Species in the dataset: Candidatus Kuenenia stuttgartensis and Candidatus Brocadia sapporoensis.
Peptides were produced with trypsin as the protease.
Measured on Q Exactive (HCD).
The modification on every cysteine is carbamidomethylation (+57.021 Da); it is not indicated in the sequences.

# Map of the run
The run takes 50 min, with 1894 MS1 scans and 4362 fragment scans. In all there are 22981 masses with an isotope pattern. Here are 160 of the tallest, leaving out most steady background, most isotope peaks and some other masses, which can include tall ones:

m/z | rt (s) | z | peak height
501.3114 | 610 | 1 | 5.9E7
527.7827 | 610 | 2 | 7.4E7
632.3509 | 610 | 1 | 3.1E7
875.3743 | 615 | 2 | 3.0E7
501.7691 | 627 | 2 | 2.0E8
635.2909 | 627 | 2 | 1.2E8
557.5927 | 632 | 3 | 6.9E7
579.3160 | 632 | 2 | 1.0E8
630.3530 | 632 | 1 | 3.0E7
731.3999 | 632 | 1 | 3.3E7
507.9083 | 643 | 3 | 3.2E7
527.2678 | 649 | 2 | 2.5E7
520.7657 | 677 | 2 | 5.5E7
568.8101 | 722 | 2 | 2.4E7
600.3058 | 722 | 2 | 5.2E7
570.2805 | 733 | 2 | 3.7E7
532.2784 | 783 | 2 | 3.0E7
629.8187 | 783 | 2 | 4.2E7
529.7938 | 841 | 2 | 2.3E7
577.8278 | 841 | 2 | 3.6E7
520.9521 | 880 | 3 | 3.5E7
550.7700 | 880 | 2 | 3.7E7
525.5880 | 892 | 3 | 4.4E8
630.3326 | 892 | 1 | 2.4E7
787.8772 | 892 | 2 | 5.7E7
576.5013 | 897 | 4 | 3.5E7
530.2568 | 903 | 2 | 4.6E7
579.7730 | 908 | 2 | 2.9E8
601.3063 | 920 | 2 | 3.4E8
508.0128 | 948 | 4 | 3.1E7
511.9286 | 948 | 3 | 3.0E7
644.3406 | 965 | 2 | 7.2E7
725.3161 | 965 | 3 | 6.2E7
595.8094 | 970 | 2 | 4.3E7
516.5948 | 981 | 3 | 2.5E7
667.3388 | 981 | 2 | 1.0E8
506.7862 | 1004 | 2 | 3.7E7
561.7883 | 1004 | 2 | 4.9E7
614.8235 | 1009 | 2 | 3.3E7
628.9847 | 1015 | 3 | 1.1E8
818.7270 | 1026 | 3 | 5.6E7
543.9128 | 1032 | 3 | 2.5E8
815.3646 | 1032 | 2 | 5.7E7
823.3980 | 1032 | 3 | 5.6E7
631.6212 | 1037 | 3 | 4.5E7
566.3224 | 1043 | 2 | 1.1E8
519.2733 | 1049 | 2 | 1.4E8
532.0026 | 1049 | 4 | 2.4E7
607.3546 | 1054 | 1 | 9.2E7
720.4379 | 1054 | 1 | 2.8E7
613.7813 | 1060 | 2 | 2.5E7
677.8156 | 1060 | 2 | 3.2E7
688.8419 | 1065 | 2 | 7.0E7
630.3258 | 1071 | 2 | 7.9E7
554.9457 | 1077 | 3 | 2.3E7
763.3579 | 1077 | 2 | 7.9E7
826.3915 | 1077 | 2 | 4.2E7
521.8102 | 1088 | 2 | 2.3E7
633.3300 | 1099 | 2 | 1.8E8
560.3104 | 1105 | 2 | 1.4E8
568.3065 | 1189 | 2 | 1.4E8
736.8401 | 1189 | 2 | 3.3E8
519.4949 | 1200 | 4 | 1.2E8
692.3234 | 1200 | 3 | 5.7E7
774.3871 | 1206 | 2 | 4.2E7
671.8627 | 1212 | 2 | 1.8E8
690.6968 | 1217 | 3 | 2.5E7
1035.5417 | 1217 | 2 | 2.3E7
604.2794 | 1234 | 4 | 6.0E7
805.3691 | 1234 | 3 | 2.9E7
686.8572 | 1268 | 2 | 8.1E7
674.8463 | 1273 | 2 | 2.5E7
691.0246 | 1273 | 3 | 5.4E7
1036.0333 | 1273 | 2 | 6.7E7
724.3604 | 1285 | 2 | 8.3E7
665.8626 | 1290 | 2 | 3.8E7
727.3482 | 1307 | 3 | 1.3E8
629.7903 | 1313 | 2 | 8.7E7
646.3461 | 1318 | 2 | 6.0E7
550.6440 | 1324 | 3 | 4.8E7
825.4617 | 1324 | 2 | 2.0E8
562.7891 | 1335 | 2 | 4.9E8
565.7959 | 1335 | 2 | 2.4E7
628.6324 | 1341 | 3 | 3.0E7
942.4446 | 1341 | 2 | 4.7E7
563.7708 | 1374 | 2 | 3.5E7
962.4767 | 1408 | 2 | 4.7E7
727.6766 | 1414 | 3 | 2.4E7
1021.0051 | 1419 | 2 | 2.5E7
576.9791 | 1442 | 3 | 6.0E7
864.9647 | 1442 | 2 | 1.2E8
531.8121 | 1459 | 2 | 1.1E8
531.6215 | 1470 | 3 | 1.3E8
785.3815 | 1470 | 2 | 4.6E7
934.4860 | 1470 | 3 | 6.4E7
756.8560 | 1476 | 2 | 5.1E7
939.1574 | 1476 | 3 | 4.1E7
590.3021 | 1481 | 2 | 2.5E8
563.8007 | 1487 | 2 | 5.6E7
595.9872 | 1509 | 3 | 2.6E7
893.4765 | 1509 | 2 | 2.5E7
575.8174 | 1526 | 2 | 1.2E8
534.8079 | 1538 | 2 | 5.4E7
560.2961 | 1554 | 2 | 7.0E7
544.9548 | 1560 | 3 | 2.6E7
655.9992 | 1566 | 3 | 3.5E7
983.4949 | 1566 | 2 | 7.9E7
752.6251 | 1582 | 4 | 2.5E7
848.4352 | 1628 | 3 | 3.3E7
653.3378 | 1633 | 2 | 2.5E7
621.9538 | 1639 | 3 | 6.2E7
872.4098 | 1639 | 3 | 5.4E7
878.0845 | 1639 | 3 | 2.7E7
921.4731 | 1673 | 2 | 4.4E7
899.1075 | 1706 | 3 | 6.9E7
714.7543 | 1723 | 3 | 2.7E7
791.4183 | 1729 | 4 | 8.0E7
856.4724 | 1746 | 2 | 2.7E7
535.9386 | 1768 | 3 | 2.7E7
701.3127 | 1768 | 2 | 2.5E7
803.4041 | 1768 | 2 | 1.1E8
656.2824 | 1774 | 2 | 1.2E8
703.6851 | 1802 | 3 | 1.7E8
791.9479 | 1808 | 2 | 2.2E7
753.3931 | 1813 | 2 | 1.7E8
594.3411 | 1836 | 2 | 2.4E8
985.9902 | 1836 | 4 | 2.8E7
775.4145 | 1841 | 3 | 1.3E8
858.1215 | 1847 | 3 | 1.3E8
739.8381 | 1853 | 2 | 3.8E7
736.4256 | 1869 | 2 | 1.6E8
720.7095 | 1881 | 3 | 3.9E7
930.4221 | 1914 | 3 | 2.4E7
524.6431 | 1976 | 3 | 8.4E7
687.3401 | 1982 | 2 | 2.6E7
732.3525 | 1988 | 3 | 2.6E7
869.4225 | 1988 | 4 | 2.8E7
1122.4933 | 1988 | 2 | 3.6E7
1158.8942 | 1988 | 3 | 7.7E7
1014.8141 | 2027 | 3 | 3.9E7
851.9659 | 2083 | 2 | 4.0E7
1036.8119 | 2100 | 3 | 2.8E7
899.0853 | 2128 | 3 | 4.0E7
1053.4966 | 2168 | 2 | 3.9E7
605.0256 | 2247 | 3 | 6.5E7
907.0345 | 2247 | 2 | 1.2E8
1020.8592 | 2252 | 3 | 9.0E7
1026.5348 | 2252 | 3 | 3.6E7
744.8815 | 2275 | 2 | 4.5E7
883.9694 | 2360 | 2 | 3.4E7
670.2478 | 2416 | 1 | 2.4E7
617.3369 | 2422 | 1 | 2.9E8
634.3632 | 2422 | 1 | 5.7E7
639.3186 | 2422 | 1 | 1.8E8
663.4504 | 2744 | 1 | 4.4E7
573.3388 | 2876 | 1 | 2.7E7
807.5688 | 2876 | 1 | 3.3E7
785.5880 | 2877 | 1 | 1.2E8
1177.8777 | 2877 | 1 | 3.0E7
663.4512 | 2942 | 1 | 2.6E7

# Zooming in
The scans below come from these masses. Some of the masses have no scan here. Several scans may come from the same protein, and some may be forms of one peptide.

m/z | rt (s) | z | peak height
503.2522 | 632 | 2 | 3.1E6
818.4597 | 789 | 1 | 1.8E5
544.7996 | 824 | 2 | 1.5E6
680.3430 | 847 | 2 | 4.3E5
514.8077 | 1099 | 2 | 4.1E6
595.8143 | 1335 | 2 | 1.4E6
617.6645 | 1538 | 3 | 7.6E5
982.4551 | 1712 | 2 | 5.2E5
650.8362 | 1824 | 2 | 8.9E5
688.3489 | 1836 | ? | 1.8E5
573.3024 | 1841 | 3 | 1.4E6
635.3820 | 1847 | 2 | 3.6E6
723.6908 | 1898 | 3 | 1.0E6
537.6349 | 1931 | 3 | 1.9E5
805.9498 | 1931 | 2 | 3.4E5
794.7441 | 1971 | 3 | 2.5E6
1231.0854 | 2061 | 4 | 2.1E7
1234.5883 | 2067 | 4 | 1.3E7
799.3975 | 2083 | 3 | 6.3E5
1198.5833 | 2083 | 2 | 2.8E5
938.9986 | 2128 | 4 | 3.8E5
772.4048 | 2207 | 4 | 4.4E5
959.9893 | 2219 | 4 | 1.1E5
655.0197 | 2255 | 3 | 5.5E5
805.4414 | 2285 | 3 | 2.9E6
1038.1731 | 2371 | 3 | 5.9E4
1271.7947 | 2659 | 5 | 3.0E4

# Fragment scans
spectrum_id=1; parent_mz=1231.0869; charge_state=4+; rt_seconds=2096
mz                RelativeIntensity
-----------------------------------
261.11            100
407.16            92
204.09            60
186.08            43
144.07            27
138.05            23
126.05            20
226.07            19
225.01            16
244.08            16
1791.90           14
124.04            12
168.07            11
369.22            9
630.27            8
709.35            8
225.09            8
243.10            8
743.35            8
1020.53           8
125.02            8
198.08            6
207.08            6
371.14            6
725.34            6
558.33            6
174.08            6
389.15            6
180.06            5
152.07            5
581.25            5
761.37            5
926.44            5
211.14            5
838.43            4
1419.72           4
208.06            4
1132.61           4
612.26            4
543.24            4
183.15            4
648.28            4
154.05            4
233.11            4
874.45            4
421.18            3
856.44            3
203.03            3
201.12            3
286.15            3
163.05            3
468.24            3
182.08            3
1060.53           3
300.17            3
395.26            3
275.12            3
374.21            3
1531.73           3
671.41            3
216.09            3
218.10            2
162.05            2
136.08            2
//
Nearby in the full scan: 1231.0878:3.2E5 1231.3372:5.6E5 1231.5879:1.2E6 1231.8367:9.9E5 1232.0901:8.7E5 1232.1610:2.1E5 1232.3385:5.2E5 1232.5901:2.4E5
Peptide candidates: unknown

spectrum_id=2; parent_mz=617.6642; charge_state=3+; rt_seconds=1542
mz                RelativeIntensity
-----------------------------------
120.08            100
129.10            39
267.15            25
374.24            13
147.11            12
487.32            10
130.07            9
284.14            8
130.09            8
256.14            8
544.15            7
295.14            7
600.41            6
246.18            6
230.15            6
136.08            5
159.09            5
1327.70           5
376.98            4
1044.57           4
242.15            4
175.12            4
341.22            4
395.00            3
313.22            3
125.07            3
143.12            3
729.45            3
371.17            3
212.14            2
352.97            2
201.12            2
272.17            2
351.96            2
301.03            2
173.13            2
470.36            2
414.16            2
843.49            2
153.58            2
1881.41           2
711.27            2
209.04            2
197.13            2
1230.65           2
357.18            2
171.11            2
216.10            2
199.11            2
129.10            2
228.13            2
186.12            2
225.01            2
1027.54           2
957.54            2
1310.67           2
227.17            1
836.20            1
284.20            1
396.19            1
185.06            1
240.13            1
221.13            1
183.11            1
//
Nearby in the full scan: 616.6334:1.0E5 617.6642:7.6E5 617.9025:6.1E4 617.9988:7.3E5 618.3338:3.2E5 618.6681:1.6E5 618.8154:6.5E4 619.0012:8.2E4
Peptide candidates:
1. FFTKPWSNNEILGAVK: 99%
Protein: Putative two-component response-regulator (Transcription regulator) (KsCSTR_04290, Q1Q0E5, Kuenenia stuttgartiensis)
Peak labels: 120.08 (imm(F)); 129.10 (y1-H2O); 130.09 (y1-NH3); 143.12 (internal-LG-CO); 147.11 (y1); 159.09 (imm(W)); 171.11 (internal-LG); 212.14 (internal-TK-H2O); 227.17 (internal-IL); 228.13 (internal-GAV); 230.15 (internal-TK); 242.15 (internal-LGA); 246.18 (y2); 256.14 (internal-PW-CO); 267.15 (a2); 284.14 (internal-PW); 284.20 (internal-ILG); 295.14 (b2); 341.22 (internal-LGAV); 357.18 (internal-NEI); 371.17 (internal-PWS); 374.24 (y4); 396.19 (b3); 487.32 (y5); 600.41 (y6); 729.45 (y7); 843.49 (y8); 957.54 (y9); 1027.54 (y10-NH3); 1044.57 (y10); 1230.65 (y11); 1310.67 (y12-NH3); 1327.70 (y12)

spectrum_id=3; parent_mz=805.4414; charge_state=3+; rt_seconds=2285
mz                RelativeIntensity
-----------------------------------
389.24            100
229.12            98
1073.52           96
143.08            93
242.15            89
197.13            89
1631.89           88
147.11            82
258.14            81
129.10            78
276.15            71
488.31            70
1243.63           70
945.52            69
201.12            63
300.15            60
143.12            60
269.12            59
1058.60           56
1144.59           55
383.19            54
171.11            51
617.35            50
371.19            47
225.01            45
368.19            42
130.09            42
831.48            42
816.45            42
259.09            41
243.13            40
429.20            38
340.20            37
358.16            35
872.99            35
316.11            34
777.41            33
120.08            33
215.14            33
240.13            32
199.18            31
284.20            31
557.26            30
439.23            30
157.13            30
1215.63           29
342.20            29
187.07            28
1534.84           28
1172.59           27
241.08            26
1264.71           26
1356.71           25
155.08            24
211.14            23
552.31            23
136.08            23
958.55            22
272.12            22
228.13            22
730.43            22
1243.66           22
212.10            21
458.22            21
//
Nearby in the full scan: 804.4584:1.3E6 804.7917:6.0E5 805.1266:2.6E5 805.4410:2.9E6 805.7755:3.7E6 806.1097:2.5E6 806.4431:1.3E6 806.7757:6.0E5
Peptide candidates:
1. LSAKHVFPMNLFAGALIVAGAMR: 25%
Protein: Urea channel UreI (KsCSTR_31930, Q1Q4V4, Kuenenia stuttgartiensis), if the peptide is right
Peak labels: 120.08 (imm(F)); 201.12 (b2); 816.45 (y16(2+)); 958.55 (y10); 1534.84 (y15); 1631.89 (y16)

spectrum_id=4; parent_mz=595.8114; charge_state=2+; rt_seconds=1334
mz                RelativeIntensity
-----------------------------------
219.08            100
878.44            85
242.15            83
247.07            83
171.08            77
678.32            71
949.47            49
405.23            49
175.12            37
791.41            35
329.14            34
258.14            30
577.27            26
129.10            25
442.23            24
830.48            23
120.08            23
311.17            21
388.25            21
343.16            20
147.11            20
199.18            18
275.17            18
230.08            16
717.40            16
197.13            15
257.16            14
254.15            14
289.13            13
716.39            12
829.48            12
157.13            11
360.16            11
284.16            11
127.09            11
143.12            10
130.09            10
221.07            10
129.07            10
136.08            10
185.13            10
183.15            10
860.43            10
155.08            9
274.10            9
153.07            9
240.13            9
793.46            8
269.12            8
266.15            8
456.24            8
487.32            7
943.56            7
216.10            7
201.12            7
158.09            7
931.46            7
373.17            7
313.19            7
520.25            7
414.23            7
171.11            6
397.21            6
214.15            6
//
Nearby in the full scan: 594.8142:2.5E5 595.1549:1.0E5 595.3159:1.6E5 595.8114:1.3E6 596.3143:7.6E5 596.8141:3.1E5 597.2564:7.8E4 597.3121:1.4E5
Peptide candidates:
1. AGLASLTGDVMR: 99%
Protein: Putative mitochondrial processing peptidase (KsCSTR_03800, Q1PXU5, Kuenenia stuttgartiensis)
Peak labels: 129.07 (b2); 158.09 (y1-NH3); 175.12 (y1); 214.15 (a3); 242.15 (b3); 274.10 (internal-TGD); 289.13 (y2-NH3); 313.19 (b4); 373.17 (internal-TGDV); 405.23 (y3); 520.25 (y4); 577.27 (y5); 678.32 (y6); 791.41 (y7); 860.43 (y8-H2O); 878.44 (y8); 931.46 (y9-H2O); 949.47 (y9)

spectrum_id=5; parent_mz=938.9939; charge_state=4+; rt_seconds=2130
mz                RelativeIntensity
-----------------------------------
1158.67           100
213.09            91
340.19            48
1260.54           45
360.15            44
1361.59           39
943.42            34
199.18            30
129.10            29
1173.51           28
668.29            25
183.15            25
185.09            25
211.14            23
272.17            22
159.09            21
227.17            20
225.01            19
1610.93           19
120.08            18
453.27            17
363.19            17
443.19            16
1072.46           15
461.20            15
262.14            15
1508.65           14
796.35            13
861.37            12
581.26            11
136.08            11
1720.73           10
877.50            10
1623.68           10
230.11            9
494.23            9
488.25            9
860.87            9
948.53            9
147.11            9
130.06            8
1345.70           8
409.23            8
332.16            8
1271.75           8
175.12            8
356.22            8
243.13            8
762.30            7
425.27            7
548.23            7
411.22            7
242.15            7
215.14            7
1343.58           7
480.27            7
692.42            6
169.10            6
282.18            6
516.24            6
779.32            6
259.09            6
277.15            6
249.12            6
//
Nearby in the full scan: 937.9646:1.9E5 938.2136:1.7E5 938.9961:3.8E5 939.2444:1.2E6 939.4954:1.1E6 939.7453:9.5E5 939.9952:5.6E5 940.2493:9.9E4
Peptide candidates:
1. LLEEGELPDHPADEVWGLAAPLEIPLAGQIVAHPR: 90%
Protein: Hypothetical (Diheme) protein (KsCSTR_07910, Q1PZE8, Kuenenia stuttgartiensis)
Peak labels: 159.09 (imm(W)); 175.12 (y1); 199.18 (a2); 227.17 (b2); 242.15 (internal-GLA); 272.17 (y2); 282.18 (internal-APL); 340.19 (internal-ELP); 356.22 (b3); 409.23 (y3); 411.22 (internal-APLE); 453.27 (internal-PLEI); 480.27 (y4); 692.42 (y6); 877.50 (y8); 948.53 (y9); 1158.67 (y11); 1271.75 (y12); 1610.93 (y15)

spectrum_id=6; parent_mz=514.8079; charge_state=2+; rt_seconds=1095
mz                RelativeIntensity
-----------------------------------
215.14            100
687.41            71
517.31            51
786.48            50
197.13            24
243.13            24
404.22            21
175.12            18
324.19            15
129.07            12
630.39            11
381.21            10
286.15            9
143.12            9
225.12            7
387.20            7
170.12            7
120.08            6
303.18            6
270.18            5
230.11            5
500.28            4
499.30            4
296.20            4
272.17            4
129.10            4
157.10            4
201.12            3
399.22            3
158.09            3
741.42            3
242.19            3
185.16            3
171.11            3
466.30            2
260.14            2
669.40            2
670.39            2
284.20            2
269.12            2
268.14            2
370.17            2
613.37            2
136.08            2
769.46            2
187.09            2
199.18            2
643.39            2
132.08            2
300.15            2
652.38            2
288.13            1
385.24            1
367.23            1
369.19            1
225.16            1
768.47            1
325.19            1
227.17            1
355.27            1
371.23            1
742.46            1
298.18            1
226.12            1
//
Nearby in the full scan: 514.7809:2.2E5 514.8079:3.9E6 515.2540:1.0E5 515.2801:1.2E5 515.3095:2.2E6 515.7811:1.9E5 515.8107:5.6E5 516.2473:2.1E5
Peptide candidates:
1. EIVGILTQR: 99%
Protein: CBS domain-containing protein (KsCSTR_19410, A0A2C9CBW4, Kuenenia stuttgartiensis)
Peak labels: 129.10 (internal-VG-CO); 143.12 (internal-GI-CO); 157.10 (internal-VG); 158.09 (y1-NH3); 171.11 (internal-GI); 175.12 (y1); 199.18 (internal-IL-CO); 215.14 (a2); 225.12 (b2-H2O); 227.17 (internal-IL); 230.11 (internal-TQ); 243.13 (b2); 270.18 (internal-IVG); 284.20 (internal-GIL); 286.15 (y2-NH3); 303.18 (y2); 324.19 (b3-H2O); 371.23 (a4); 381.21 (b4-H2O); 385.24 (internal-GILT); 387.20 (y3-NH3); 399.22 (b4); 404.22 (y3); 499.30 (y4-H2O); 500.28 (y4-NH3); 517.31 (y4); 613.37 (y5-NH3); 630.39 (y5); 669.40 (y6-H2O); 670.39 (y6-NH3); 687.41 (y6); 768.47 (y7-H2O); 769.46 (y7-NH3); 786.48 (y7)

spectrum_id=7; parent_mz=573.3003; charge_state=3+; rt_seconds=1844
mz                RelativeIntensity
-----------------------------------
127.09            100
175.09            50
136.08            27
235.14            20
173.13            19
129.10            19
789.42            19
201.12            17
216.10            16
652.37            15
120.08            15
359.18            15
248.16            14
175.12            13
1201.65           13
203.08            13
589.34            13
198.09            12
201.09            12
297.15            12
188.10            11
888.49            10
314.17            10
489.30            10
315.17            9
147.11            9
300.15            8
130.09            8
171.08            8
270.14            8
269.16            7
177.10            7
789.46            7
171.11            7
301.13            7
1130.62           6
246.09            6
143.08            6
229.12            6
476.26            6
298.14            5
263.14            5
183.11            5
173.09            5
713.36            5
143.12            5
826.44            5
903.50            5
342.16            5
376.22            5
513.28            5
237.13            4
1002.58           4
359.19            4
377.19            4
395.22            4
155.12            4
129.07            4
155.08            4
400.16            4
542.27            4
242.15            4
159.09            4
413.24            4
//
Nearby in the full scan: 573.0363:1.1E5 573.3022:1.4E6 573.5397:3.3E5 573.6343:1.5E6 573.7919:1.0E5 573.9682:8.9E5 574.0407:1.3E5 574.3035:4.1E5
Peptide candidates:
1. AMNTVAELVHYLQTK: 99%
Protein: PDZ domain-containing protein (KsCSTR_36640, Q1Q6F8, Kuenenia stuttgartiensis)
Peak labels: 129.10 (y1-H2O); 130.09 (y1-NH3); 136.08 (imm(Y)); 147.11 (y1); 175.09 (a2); 203.08 (b2); 248.16 (y2); 297.15 (internal-NTV-H2O); 300.15 (internal-VAE); 314.17 (internal-AEL); 315.17 (internal-NTV); 359.19 (y3-NH3); 376.22 (y3); 395.22 (y6(2+)); 400.16 (b4-H2O); 413.24 (internal-VAEL); 489.30 (y4); 513.28 (internal-LVHY); 542.27 (internal-HYLQ); 652.37 (y5); 789.42 (y6); 888.49 (y7); 1130.62 (y9); 1201.65 (y10)

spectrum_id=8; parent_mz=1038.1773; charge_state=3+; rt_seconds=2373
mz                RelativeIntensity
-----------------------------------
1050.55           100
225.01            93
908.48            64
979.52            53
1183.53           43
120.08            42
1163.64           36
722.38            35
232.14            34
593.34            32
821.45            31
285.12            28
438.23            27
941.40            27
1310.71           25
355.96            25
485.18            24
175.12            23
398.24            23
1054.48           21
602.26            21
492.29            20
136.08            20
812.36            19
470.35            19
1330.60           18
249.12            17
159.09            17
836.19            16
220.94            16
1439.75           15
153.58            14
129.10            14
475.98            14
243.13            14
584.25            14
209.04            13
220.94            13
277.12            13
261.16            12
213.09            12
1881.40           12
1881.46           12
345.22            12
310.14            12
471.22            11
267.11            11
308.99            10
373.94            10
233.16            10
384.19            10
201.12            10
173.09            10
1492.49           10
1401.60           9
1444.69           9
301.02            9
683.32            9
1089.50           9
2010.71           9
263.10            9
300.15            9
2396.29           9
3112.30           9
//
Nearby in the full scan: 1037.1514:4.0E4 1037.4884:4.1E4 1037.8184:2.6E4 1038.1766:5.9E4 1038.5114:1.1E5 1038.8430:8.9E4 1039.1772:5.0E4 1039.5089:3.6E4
Peptide candidates:
1. SGGTVSMPPDKMNEELEFIAASVETFIGR: 90%
Protein: Putative mitochondrial processing peptidase (KsCSTR_03800, Q1PXU5, Kuenenia stuttgartiensis)
Peak labels: 120.08 (imm(F)); 175.12 (y1); 201.12 (internal-TV); 213.09 (internal-PD); 232.14 (y2); 233.16 (internal-FI-CO); 243.13 (internal-EL); 249.12 (internal-TF); 261.16 (internal-FI); 277.12 (internal-EF); 285.12 (b4-H2O); 310.14 (internal-PPD); 345.22 (y3); 384.19 (b5-H2O); 438.23 (internal-PPDK); 471.22 (b6-H2O); 492.29 (y4); 593.34 (y5); 602.26 (b7-H2O); 683.32 (internal-PPDKMN); 722.38 (y6); 821.45 (y7); 908.48 (y8); 979.52 (y9); 1050.55 (y10); 1163.64 (y11); 1310.71 (y12); 1439.75 (y13)

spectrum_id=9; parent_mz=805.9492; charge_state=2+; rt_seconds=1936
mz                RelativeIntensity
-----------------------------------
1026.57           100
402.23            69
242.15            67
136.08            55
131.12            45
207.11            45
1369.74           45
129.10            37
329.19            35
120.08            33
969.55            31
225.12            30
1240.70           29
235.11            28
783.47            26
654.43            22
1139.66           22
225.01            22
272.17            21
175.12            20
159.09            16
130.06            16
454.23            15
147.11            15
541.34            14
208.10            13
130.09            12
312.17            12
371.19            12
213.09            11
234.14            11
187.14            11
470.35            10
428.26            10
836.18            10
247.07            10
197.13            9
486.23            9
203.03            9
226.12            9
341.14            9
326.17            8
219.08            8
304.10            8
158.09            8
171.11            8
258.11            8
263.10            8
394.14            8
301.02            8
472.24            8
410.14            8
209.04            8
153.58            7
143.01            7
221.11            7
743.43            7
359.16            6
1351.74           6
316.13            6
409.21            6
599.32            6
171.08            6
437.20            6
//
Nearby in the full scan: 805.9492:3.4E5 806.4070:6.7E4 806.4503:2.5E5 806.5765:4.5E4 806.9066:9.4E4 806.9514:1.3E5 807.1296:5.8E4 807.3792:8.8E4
Peptide candidates:
1. LQETLGWEILVGPR: 99%
Protein: Corrinoid/iron-sulfur protein large subunit (acsC_1, A0A2C9CDH8, Kuenenia stuttgartiensis)
Peak labels: 158.09 (y1-NH3); 159.09 (imm(W)); 171.11 (internal-LG); 175.12 (y1); 225.12 (b2-NH3); 242.15 (b2); 258.11 (internal-QE); 272.17 (y2); 312.17 (y3-NH3); 316.13 (internal-WE); 329.19 (y3); 341.14 (internal-QET-H2O); 359.16 (internal-QET); 371.19 (b3); 428.26 (y4); 454.23 (b4-H2O); 472.24 (b4); 486.23 (internal-LGWE); 541.34 (y5); 654.43 (y6); 783.47 (y7); 969.55 (y8); 1026.57 (y9); 1139.66 (y10); 1240.70 (y11); 1351.74 (y12-H2O); 1369.74 (y12)

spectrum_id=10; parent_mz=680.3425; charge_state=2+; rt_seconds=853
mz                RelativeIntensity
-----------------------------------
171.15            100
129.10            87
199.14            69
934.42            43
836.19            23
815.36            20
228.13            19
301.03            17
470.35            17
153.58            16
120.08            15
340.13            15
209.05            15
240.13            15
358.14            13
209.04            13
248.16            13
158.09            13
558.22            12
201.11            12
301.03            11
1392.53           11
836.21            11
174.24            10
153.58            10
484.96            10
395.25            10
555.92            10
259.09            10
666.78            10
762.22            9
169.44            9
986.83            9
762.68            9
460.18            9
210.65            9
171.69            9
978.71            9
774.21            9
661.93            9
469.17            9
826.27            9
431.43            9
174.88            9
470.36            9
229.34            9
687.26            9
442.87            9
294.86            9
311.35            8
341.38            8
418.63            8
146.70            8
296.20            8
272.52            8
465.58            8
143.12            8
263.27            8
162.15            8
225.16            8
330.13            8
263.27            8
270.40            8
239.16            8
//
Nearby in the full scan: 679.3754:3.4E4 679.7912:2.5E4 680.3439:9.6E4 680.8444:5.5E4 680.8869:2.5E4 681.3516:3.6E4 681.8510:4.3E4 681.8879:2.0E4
Peptide candidates: none found

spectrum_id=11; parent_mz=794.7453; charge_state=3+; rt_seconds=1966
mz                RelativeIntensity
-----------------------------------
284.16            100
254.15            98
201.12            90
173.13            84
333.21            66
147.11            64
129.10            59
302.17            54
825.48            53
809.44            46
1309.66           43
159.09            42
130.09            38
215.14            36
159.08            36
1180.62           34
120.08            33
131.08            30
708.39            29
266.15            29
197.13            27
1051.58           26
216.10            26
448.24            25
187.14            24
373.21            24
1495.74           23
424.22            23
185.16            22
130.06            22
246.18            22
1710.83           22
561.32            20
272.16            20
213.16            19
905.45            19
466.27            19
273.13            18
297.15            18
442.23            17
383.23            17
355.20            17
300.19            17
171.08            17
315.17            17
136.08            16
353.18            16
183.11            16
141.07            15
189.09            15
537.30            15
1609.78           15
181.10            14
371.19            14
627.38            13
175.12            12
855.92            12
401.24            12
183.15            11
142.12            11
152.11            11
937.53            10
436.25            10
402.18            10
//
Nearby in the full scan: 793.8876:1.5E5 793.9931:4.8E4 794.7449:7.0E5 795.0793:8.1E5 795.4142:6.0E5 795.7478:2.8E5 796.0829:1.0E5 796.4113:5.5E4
Peptide candidates:
1. ASLTSIVTNWEENKTFLDSVK: 99%
Protein: CBS domain-containing protein (KsCSTR_19410, A0A2C9CBW4, Kuenenia stuttgartiensis)
Peak labels: 120.08 (imm(F)); 129.10 (y1-H2O); 130.09 (y1-NH3); 131.08 (a2); 141.07 (b2-H2O); 147.11 (y1); 159.08 (b2); 159.09 (imm(W)); 171.08 (internal-TS-H2O); 173.13 (internal-SL-CO); 183.11 (internal-SL-H2O); 185.16 (internal-IV-CO); 187.14 (internal-LT-CO); 189.09 (internal-TS); 197.13 (internal-LT-H2O); 201.12 (internal-SL); 213.16 (internal-IV); 215.14 (internal-LT); 216.10 (internal-TN); 246.18 (y2); 254.15 (b3-H2O); 272.16 (b3); 284.16 (internal-SLT-H2O); 297.15 (internal-VTN-H2O); 300.19 (internal-SIV); 302.17 (internal-SLT); 315.17 (internal-VTN); 333.21 (y3); 355.20 (b4-H2O); 373.21 (b4); 401.24 (internal-TSIV); 402.18 (internal-TNW); 442.23 (b5-H2O); 448.24 (y4); 561.32 (y5); 708.39 (y6); 809.44 (y7); 855.92 (y14(2+)); 905.45 (y15(2+)); 937.53 (y8); 1051.58 (y9); 1180.62 (y10); 1309.66 (y11); 1495.74 (y12); 1609.78 (y13); 1710.83 (y14)

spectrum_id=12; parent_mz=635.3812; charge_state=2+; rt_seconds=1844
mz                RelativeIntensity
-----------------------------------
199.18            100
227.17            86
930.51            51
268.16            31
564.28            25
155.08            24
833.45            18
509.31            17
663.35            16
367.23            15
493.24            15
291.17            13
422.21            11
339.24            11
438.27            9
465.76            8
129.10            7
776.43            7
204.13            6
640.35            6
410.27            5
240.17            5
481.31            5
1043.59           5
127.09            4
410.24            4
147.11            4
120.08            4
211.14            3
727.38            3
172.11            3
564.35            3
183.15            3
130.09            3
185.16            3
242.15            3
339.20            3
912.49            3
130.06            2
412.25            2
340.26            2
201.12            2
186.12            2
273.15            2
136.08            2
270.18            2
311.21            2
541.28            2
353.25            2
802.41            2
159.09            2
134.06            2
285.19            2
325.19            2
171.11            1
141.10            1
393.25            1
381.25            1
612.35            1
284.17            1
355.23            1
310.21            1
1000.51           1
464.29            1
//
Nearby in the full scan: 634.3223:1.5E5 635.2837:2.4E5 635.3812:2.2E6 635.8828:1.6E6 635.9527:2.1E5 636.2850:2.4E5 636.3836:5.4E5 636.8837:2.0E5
Peptide candidates:
1. LIIPGLVAAMSGK: 99%
Protein: Corrinoid/iron-sulfur protein large subunit (acsC_1, A0A2C9CDH8, Kuenenia stuttgartiensis)
Peak labels: 127.09 (internal-PG-CO); 129.10 (y1-H2O); 130.09 (y1-NH3); 147.11 (y1); 155.08 (internal-PG); 171.11 (internal-GL); 183.15 (internal-IP-CO); 186.12 (y2-H2O); 199.18 (a2); 204.13 (y2); 211.14 (internal-IP); 227.17 (b2); 242.15 (internal-VAA); 268.16 (internal-IPG); 270.18 (internal-GLV); 273.15 (y3-H2O); 291.17 (y3); 340.26 (b3); 355.23 (internal-LVAA); 367.23 (internal-PGLV); 381.25 (internal-IIPG); 422.21 (y4); 438.27 (internal-PGLVA); 465.76 (y10(2+)); 493.24 (y5); 509.31 (internal-PGLVAA); 564.28 (y6); 663.35 (y7); 776.43 (y8); 833.45 (y9); 912.49 (y10-H2O); 930.51 (y10); 1043.59 (y11)

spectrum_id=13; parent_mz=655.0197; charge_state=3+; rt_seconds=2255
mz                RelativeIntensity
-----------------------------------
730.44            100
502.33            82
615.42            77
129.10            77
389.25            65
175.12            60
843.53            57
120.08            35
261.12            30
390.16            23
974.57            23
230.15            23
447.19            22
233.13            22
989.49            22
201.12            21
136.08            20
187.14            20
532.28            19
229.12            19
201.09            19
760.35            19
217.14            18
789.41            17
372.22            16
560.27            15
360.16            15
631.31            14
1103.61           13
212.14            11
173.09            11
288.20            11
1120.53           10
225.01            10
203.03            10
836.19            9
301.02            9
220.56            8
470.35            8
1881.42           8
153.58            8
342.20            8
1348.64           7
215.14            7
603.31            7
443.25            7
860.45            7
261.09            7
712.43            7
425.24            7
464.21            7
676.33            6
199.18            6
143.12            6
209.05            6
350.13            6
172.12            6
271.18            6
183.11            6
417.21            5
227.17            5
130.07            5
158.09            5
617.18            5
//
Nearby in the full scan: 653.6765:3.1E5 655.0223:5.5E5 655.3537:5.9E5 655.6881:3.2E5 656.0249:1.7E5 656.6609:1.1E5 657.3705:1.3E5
Peptide candidates:
1. TKPYEGIAEMLDLITLR: 95%
Protein: phosphoglycolate phosphatase (Pgp, Q1PW94, Kuenenia stuttgartiensis)
Peak labels: 136.08 (imm(Y)); 158.09 (y1-NH3); 173.09 (internal-AE-CO); 175.12 (y1); 187.14 (internal-IT-CO); 199.18 (internal-LI-CO); 201.09 (internal-AE); 201.12 (internal-LD-CO); 212.14 (b2-H2O); 215.14 (internal-IT); 227.17 (internal-LI); 229.12 (internal-LD); 230.15 (b2); 233.13 (internal-PY-CO); 261.09 (internal-EM); 261.12 (internal-PY); 271.18 (y2-NH3); 288.20 (y2); 342.20 (internal-LDL); 350.13 (internal-YEG); 360.16 (internal-MLD); 372.22 (y3-NH3); 389.25 (y3); 390.16 (internal-PYE); 443.25 (internal-DLIT); 447.19 (internal-PYEG); 502.33 (y4); 560.27 (internal-PYEGI); 615.42 (y5); 631.31 (internal-PYEGIA); 676.33 (b6); 712.43 (y6-H2O); 730.44 (y6); 789.41 (b7); 843.53 (y7); 860.45 (b8); 974.57 (y8); 989.49 (b9); 1103.61 (y9); 1120.53 (b10); 1348.64 (b12)

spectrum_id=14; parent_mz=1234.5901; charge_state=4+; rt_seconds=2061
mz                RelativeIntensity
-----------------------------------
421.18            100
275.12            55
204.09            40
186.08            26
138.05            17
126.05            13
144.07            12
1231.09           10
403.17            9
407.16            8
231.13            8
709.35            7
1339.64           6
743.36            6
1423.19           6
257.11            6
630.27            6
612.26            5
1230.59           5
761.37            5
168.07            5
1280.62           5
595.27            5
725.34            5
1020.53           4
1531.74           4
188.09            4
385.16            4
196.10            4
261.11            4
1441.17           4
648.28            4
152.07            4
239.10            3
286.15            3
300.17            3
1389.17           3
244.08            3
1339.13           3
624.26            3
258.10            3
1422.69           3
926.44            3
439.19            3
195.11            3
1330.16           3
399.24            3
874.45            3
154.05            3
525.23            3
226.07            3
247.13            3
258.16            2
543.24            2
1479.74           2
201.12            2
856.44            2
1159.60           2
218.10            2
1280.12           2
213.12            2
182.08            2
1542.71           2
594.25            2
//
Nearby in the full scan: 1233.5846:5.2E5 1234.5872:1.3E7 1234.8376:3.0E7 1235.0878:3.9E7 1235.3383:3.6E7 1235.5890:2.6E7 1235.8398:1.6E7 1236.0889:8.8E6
Peptide candidates: no confident match

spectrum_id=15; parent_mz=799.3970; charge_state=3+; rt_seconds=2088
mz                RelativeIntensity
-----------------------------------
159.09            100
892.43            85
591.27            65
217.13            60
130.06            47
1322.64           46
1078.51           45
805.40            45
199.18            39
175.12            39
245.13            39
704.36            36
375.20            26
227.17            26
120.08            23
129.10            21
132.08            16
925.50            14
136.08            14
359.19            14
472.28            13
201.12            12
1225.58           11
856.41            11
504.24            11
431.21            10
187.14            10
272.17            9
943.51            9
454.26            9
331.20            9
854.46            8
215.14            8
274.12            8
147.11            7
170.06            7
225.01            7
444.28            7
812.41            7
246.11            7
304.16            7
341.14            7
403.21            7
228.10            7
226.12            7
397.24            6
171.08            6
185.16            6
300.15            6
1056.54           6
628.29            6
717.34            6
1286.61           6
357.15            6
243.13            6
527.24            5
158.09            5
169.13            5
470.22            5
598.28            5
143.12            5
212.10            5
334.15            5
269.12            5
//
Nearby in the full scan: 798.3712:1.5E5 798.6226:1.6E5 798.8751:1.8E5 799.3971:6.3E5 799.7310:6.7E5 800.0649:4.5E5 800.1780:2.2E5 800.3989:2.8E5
Peptide candidates:
1. IITSGIEGTAMPFWSTISEAER: 99%
Protein: Hypothetical (Diheme) protein (KsCSTR_07910, Q1PZE8, Kuenenia stuttgartiensis)
Peak labels: 120.08 (imm(F)); 158.09 (y1-NH3); 159.09 (imm(W)); 175.12 (y1); 187.14 (internal-IT-CO); 199.18 (a2); 201.12 (internal-IS); 215.14 (internal-IT); 217.13 (internal-PF-CO); 227.17 (b2); 228.10 (internal-TSG-H2O); 243.13 (internal-IE); 245.13 (internal-PF); 246.11 (internal-TSG); 274.12 (internal-WS); 300.15 (internal-GIE); 304.16 (y2); 334.15 (internal-FW); 359.19 (internal-ITSG); 375.20 (y3); 397.24 (b4-H2O); 431.21 (internal-PFW); 444.28 (a5); 454.26 (b5-H2O); 472.28 (b5); 504.24 (y4); 591.27 (y5); 704.36 (y6); 805.40 (y7); 854.46 (b9-H2O); 892.43 (y8); 925.50 (b10-H2O); 943.51 (b10); 1056.54 (b11-H2O); 1078.51 (y9); 1225.58 (y10); 1322.64 (y11)

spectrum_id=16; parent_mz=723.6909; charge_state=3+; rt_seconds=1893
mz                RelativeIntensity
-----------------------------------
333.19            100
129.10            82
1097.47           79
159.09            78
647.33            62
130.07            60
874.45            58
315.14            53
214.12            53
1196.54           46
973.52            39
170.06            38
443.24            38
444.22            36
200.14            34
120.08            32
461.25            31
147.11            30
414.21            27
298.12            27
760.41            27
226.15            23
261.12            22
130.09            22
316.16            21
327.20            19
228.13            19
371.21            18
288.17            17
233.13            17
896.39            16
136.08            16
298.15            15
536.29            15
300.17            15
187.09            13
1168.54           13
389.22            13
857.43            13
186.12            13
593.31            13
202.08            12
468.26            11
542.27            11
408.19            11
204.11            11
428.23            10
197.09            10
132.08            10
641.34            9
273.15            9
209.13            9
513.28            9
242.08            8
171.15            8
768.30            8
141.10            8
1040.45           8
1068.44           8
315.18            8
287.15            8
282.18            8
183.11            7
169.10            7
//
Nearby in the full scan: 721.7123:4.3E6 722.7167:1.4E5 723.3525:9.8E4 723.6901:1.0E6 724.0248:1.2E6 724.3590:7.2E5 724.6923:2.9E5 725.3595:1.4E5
Peptide candidates:
1. KPYFGMGDSGGVVNLWQWK: 99%
Protein: Hypothetical (Diheme) protein (KsCSTR_07910, Q1PZE8, Kuenenia stuttgartiensis)
Peak labels: 120.08 (imm(F)); 129.10 (y1-H2O); 130.09 (y1-NH3); 136.08 (imm(Y)); 147.11 (y1); 159.09 (imm(W)); 186.12 (internal-VN-CO); 200.14 (internal-NL-CO); 202.08 (internal-SGG); 209.13 (b2-NH3); 214.12 (internal-VN); 226.15 (b2); 228.13 (internal-NL); 233.13 (internal-PY-CO); 261.12 (internal-PY); 287.15 (internal-WQ-CO); 300.17 (internal-LW); 315.14 (internal-WQ); 315.18 (y2-H2O); 316.16 (y2-NH3); 327.20 (internal-VNL); 333.19 (y2); 371.21 (b3-H2O); 389.22 (b3); 408.19 (internal-PYF); 414.21 (internal-NLW); 428.23 (internal-LWQ); 443.24 (y3-H2O); 444.22 (y3-NH3); 461.25 (y3); 513.28 (internal-VNLW); 536.29 (b4); 542.27 (internal-NLWQ); 593.31 (b5); 647.33 (y4); 760.41 (y5); 857.43 (y6-NH3); 874.45 (y6); 896.39 (b8); 973.52 (y7); 1040.45 (b10); 1097.47 (b11); 1168.54 (a12); 1196.54 (b12)

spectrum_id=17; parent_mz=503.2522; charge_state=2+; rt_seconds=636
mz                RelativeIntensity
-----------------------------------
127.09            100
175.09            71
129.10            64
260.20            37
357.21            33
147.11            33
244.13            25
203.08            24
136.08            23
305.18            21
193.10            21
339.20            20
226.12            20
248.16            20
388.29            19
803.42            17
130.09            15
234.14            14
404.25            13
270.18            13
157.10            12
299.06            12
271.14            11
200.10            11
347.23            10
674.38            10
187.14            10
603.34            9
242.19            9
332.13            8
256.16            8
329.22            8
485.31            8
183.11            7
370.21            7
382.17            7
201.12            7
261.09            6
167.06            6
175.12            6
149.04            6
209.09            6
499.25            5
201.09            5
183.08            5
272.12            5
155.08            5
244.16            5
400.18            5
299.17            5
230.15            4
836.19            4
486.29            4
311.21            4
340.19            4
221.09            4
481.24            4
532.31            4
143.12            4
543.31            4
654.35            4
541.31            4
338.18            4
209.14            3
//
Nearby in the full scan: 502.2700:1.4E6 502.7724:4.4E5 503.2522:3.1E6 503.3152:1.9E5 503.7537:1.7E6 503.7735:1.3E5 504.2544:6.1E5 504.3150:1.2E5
Peptide candidates:
1. AMEAAQVASK: 99%
Protein: Corrinoid/iron-sulfur protein large subunit (acsC_1, A0A2C9CDH8, Kuenenia stuttgartiensis)
Peak labels: 129.10 (y1-H2O); 130.09 (y1-NH3); 147.11 (y1); 175.09 (a2); 203.08 (b2); 234.14 (y2); 271.14 (internal-AAQ); 272.12 (internal-EAA); 299.17 (internal-AQV); 305.18 (y3); 332.13 (b3); 370.21 (internal-AAQV); 400.18 (internal-EAAQ); 404.25 (y4); 532.31 (y5); 603.34 (y6); 674.38 (y7); 803.42 (y8)

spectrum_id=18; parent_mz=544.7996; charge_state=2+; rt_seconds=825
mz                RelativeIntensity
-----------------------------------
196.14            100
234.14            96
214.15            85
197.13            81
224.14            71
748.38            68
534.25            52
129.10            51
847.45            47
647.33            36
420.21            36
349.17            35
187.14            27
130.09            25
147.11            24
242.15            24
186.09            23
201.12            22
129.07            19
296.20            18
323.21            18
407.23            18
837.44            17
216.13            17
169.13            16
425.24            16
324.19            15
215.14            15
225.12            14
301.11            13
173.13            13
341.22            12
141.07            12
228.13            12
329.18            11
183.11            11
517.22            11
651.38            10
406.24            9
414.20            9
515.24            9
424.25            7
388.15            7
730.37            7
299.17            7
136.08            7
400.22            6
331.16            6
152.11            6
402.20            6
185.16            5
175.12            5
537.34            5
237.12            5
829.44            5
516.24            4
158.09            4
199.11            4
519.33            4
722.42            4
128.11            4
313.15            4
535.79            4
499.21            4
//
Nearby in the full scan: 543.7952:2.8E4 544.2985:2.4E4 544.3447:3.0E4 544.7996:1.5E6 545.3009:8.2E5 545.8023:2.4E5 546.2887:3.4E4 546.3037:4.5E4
Peptide candidates:
1. QLVTLNADSK: 99%
Protein: CBS domain-containing protein (KsCSTR_19410, A0A2C9CBW4, Kuenenia stuttgartiensis)
Peak labels: 129.10 (y1-H2O); 130.09 (y1-NH3); 147.11 (y1); 158.09 (internal-NA-CO); 173.13 (internal-VT-CO); 183.11 (internal-VT-H2O); 186.09 (internal-NA); 187.14 (internal-TL-CO); 197.13 (internal-TL-H2O); 201.12 (internal-VT); 214.15 (a2); 215.14 (internal-TL); 216.13 (y2-H2O); 224.14 (b2-H2O); 225.12 (b2-NH3); 228.13 (internal-LN); 234.14 (y2); 242.15 (b2); 299.17 (internal-LNA); 301.11 (internal-NAD); 323.21 (b3-H2O); 324.19 (b3-NH3); 329.18 (internal-TLN); 331.16 (y3-H2O); 341.22 (b3); 349.17 (y3); 388.15 (internal-NADS); 400.22 (internal-TLNA); 402.20 (y4-H2O); 414.20 (internal-LNAD); 420.21 (y4); 424.25 (b4-H2O); 425.24 (b4-NH3); 516.24 (y5-H2O); 517.22 (y5-NH3); 534.25 (y5); 535.79 (parent-H2O(2+)); 537.34 (b5-H2O); 647.33 (y6); 651.38 (b6-H2O); 722.42 (b7-H2O); 730.37 (y7-H2O); 748.38 (y7); 829.44 (y8-H2O); 837.44 (b8-H2O); 847.45 (y8)

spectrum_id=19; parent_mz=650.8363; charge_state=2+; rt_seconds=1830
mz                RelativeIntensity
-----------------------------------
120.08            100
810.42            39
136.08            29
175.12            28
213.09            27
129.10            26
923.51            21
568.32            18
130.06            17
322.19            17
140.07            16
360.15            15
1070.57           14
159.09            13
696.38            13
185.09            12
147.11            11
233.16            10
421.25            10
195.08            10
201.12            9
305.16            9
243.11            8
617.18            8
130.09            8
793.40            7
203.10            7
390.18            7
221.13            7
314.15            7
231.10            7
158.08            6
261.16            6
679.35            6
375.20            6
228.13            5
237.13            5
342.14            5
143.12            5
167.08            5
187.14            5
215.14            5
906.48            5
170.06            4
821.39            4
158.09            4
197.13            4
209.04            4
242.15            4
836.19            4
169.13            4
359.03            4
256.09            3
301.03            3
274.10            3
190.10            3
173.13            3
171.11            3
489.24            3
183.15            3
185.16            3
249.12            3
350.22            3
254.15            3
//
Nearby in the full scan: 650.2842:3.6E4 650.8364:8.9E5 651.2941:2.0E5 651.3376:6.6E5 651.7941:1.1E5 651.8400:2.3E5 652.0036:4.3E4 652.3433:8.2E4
Peptide candidates:
1. ETFLNQFVFR: 99%
Protein: Putative mitochondrial processing peptidase (KsCSTR_03800, Q1PXU5, Kuenenia stuttgartiensis)
Peak labels: 120.08 (imm(F)); 158.09 (y1-NH3); 175.12 (y1); 203.10 (a2); 213.09 (b2-H2O); 221.13 (internal-TF-CO); 228.13 (internal-LN); 231.10 (b2); 233.16 (internal-FL-CO); 243.11 (internal-NQ); 249.12 (internal-TF); 261.16 (internal-FL); 305.16 (y2-NH3); 322.19 (y2); 360.15 (b3-H2O); 375.20 (internal-FLN); 390.18 (internal-NQF); 421.25 (y3); 489.24 (internal-NQFV); 568.32 (y4); 679.35 (y5-NH3); 696.38 (y5); 793.40 (y6-NH3); 810.42 (y6); 906.48 (y7-NH3); 923.51 (y7); 1070.57 (y8)

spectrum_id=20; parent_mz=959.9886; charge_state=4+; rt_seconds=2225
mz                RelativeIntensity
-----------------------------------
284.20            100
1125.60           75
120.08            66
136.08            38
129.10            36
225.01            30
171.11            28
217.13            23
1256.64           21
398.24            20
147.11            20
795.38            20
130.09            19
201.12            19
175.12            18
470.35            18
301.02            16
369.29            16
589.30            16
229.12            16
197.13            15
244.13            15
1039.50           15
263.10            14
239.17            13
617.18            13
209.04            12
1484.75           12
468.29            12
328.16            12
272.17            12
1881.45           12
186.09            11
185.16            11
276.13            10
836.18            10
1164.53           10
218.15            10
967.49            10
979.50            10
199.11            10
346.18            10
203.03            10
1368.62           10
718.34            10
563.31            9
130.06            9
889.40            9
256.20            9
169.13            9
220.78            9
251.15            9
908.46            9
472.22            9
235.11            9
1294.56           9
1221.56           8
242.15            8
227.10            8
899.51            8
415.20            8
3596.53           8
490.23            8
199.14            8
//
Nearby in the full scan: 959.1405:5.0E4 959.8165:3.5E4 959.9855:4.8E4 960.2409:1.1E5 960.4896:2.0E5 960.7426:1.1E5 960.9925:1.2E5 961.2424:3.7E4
Peptide candidates:
1. IGILPVDKN[Deamidated]GNYFQGFPFTSGVEVMPEGNFLHIAK: 60%
2. IGILPVDKNGNYFQGFPFTSGVEVMPEGNFLHIAK isolated at M+1: 10%
3. IGILPVDKNGN[Deamidated]YFQGFPFTSGVEVMPEGNFLHIAK: 10%
Deamidation and a 13C precursor both add about 1 Da.
Protein: PDZ domain-containing protein (KSMBR1_3243, Q1PUT2, Kuenenia stuttgartiensis)
Peak labels (first sequence): 120.08 (imm(F)); 129.10 (y1-H2O); 130.09 (y1-NH3); 136.08 (imm(Y)); 147.11 (y1); 169.13 (internal-PV-CO); 171.11 (b2); 186.09 (internal-QG); 197.13 (internal-PV); 199.11 (internal-PE-CO); 201.12 (y2-NH3); 218.15 (y2); 227.10 (internal-PE); 229.12 (internal-VE); 244.13 (internal-DK); 251.15 (internal-LH); 256.20 (a3); 276.13 (internal-FQ); 284.20 (b3); 328.16 (internal-PFT-H2O); 346.18 (internal-PFT); 468.29 (y4); 490.23 (internal-PFTSG); 563.31 (y10(2+)); 589.30 (internal-PFTSGV); 899.51 (y8); 979.50 (y18-H2O(2+)); 1125.60 (y10); 1256.64 (y11); 1484.75 (y13)

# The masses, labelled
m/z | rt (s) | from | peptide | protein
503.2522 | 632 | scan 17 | AMEAAQVASK | Corrinoid/iron-sulfur protein large subunit (A0A2C9CDH8)
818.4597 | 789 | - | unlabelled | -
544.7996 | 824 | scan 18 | QLVTLNADSK | CBS domain-containing protein (A0A2C9CBW4)
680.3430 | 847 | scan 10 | unlabelled | -
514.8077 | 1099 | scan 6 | EIVGILTQR | CBS domain-containing protein (A0A2C9CBW4)
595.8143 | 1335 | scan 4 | AGLASLTGDVMR | Putative mitochondrial processing peptidase (Q1PXU5)
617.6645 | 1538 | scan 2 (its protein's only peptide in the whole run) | FFTKPWSNNEILGAVK | Putative two-component response-regulator (Transcription regulator) (Q1Q0E5) (rests on one peptide)
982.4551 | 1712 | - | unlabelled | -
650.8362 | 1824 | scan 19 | ETFLNQFVFR | Putative mitochondrial processing peptidase (Q1PXU5)
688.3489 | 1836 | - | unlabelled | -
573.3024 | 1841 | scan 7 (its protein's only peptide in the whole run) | AMNTVAELVHYLQTK | PDZ domain-containing protein (Q1Q6F8) (rests on one peptide)
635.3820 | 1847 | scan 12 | LIIPGLVAAMSGK | Corrinoid/iron-sulfur protein large subunit (A0A2C9CDH8)
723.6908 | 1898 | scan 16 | KPYFGMGDSGGVVNLWQWK | Hypothetical (Diheme) protein (Q1PZE8)
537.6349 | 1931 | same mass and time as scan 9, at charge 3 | LQETLGWEILVGPR | Corrinoid/iron-sulfur protein large subunit (A0A2C9CDH8)
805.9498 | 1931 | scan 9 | LQETLGWEILVGPR | Corrinoid/iron-sulfur protein large subunit (A0A2C9CDH8)
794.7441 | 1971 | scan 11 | ASLTSIVTNWEENKTFLDSVK | CBS domain-containing protein (A0A2C9CBW4)
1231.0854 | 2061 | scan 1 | unlabelled | -
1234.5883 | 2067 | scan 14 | unlabelled | -
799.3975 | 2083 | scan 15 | IITSGIEGTAMPFWSTISEAER | Hypothetical (Diheme) protein (Q1PZE8)
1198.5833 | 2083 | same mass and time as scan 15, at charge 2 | IITSGIEGTAMPFWSTISEAER | Hypothetical (Diheme) protein (Q1PZE8)
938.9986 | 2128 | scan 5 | LLEEGELPDHPADEVWGLAAPLEIPLAGQIVAHPR | Hypothetical (Diheme) protein (Q1PZE8)
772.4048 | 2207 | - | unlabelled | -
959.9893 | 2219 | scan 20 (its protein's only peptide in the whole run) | IGILPVDKN[Deamidated]GNYFQGFPFTSGVEVMPEGNFLHIAK (uncertain) | PDZ domain-containing protein (Q1PUT2) (rests on one peptide)
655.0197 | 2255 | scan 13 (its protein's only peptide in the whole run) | TKPYEGIAEMLDLITLR | Pgp (rests on one peptide)
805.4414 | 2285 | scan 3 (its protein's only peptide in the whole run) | LSAKHVFPMNLFAGALIVAGAMR (only a guess) | Urea channel UreI (Q1Q4V4), if the peptide is right (rests on one peptide)
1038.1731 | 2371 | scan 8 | SGGTVSMPPDKMNEELEFIAASVETFIGR | Putative mitochondrial processing peptidase (Q1PXU5)
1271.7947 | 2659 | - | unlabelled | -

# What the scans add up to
- Scans 4, 8 and 19: 3 peptides of Putative mitochondrial processing peptidase (KsCSTR_03800, Q1PXU5, Kuenenia stuttgartiensis). These scans cover residues 106-146 and 407-416 of its 495 residues.
- Scans 5, 15 and 16: 3 peptides of Hypothetical (Diheme) protein (KsCSTR_07910, Q1PZE8, Kuenenia stuttgartiensis). These scans cover residues 117-138, 280-314 and 369-387 of its 535 residues.
- Scans 6, 11 and 18: 3 peptides of CBS domain-containing protein (KsCSTR_19410, A0A2C9CBW4, Kuenenia stuttgartiensis). These scans cover residues 10-19, 42-50 and 55-75 of its 138 residues.
- Scans 9, 12 and 17: 3 peptides of Corrinoid/iron-sulfur protein large subunit (acsC_1, A0A2C9CDH8, Kuenenia stuttgartiensis). These scans cover residues 390-399 and 405-431 of its 446 residues.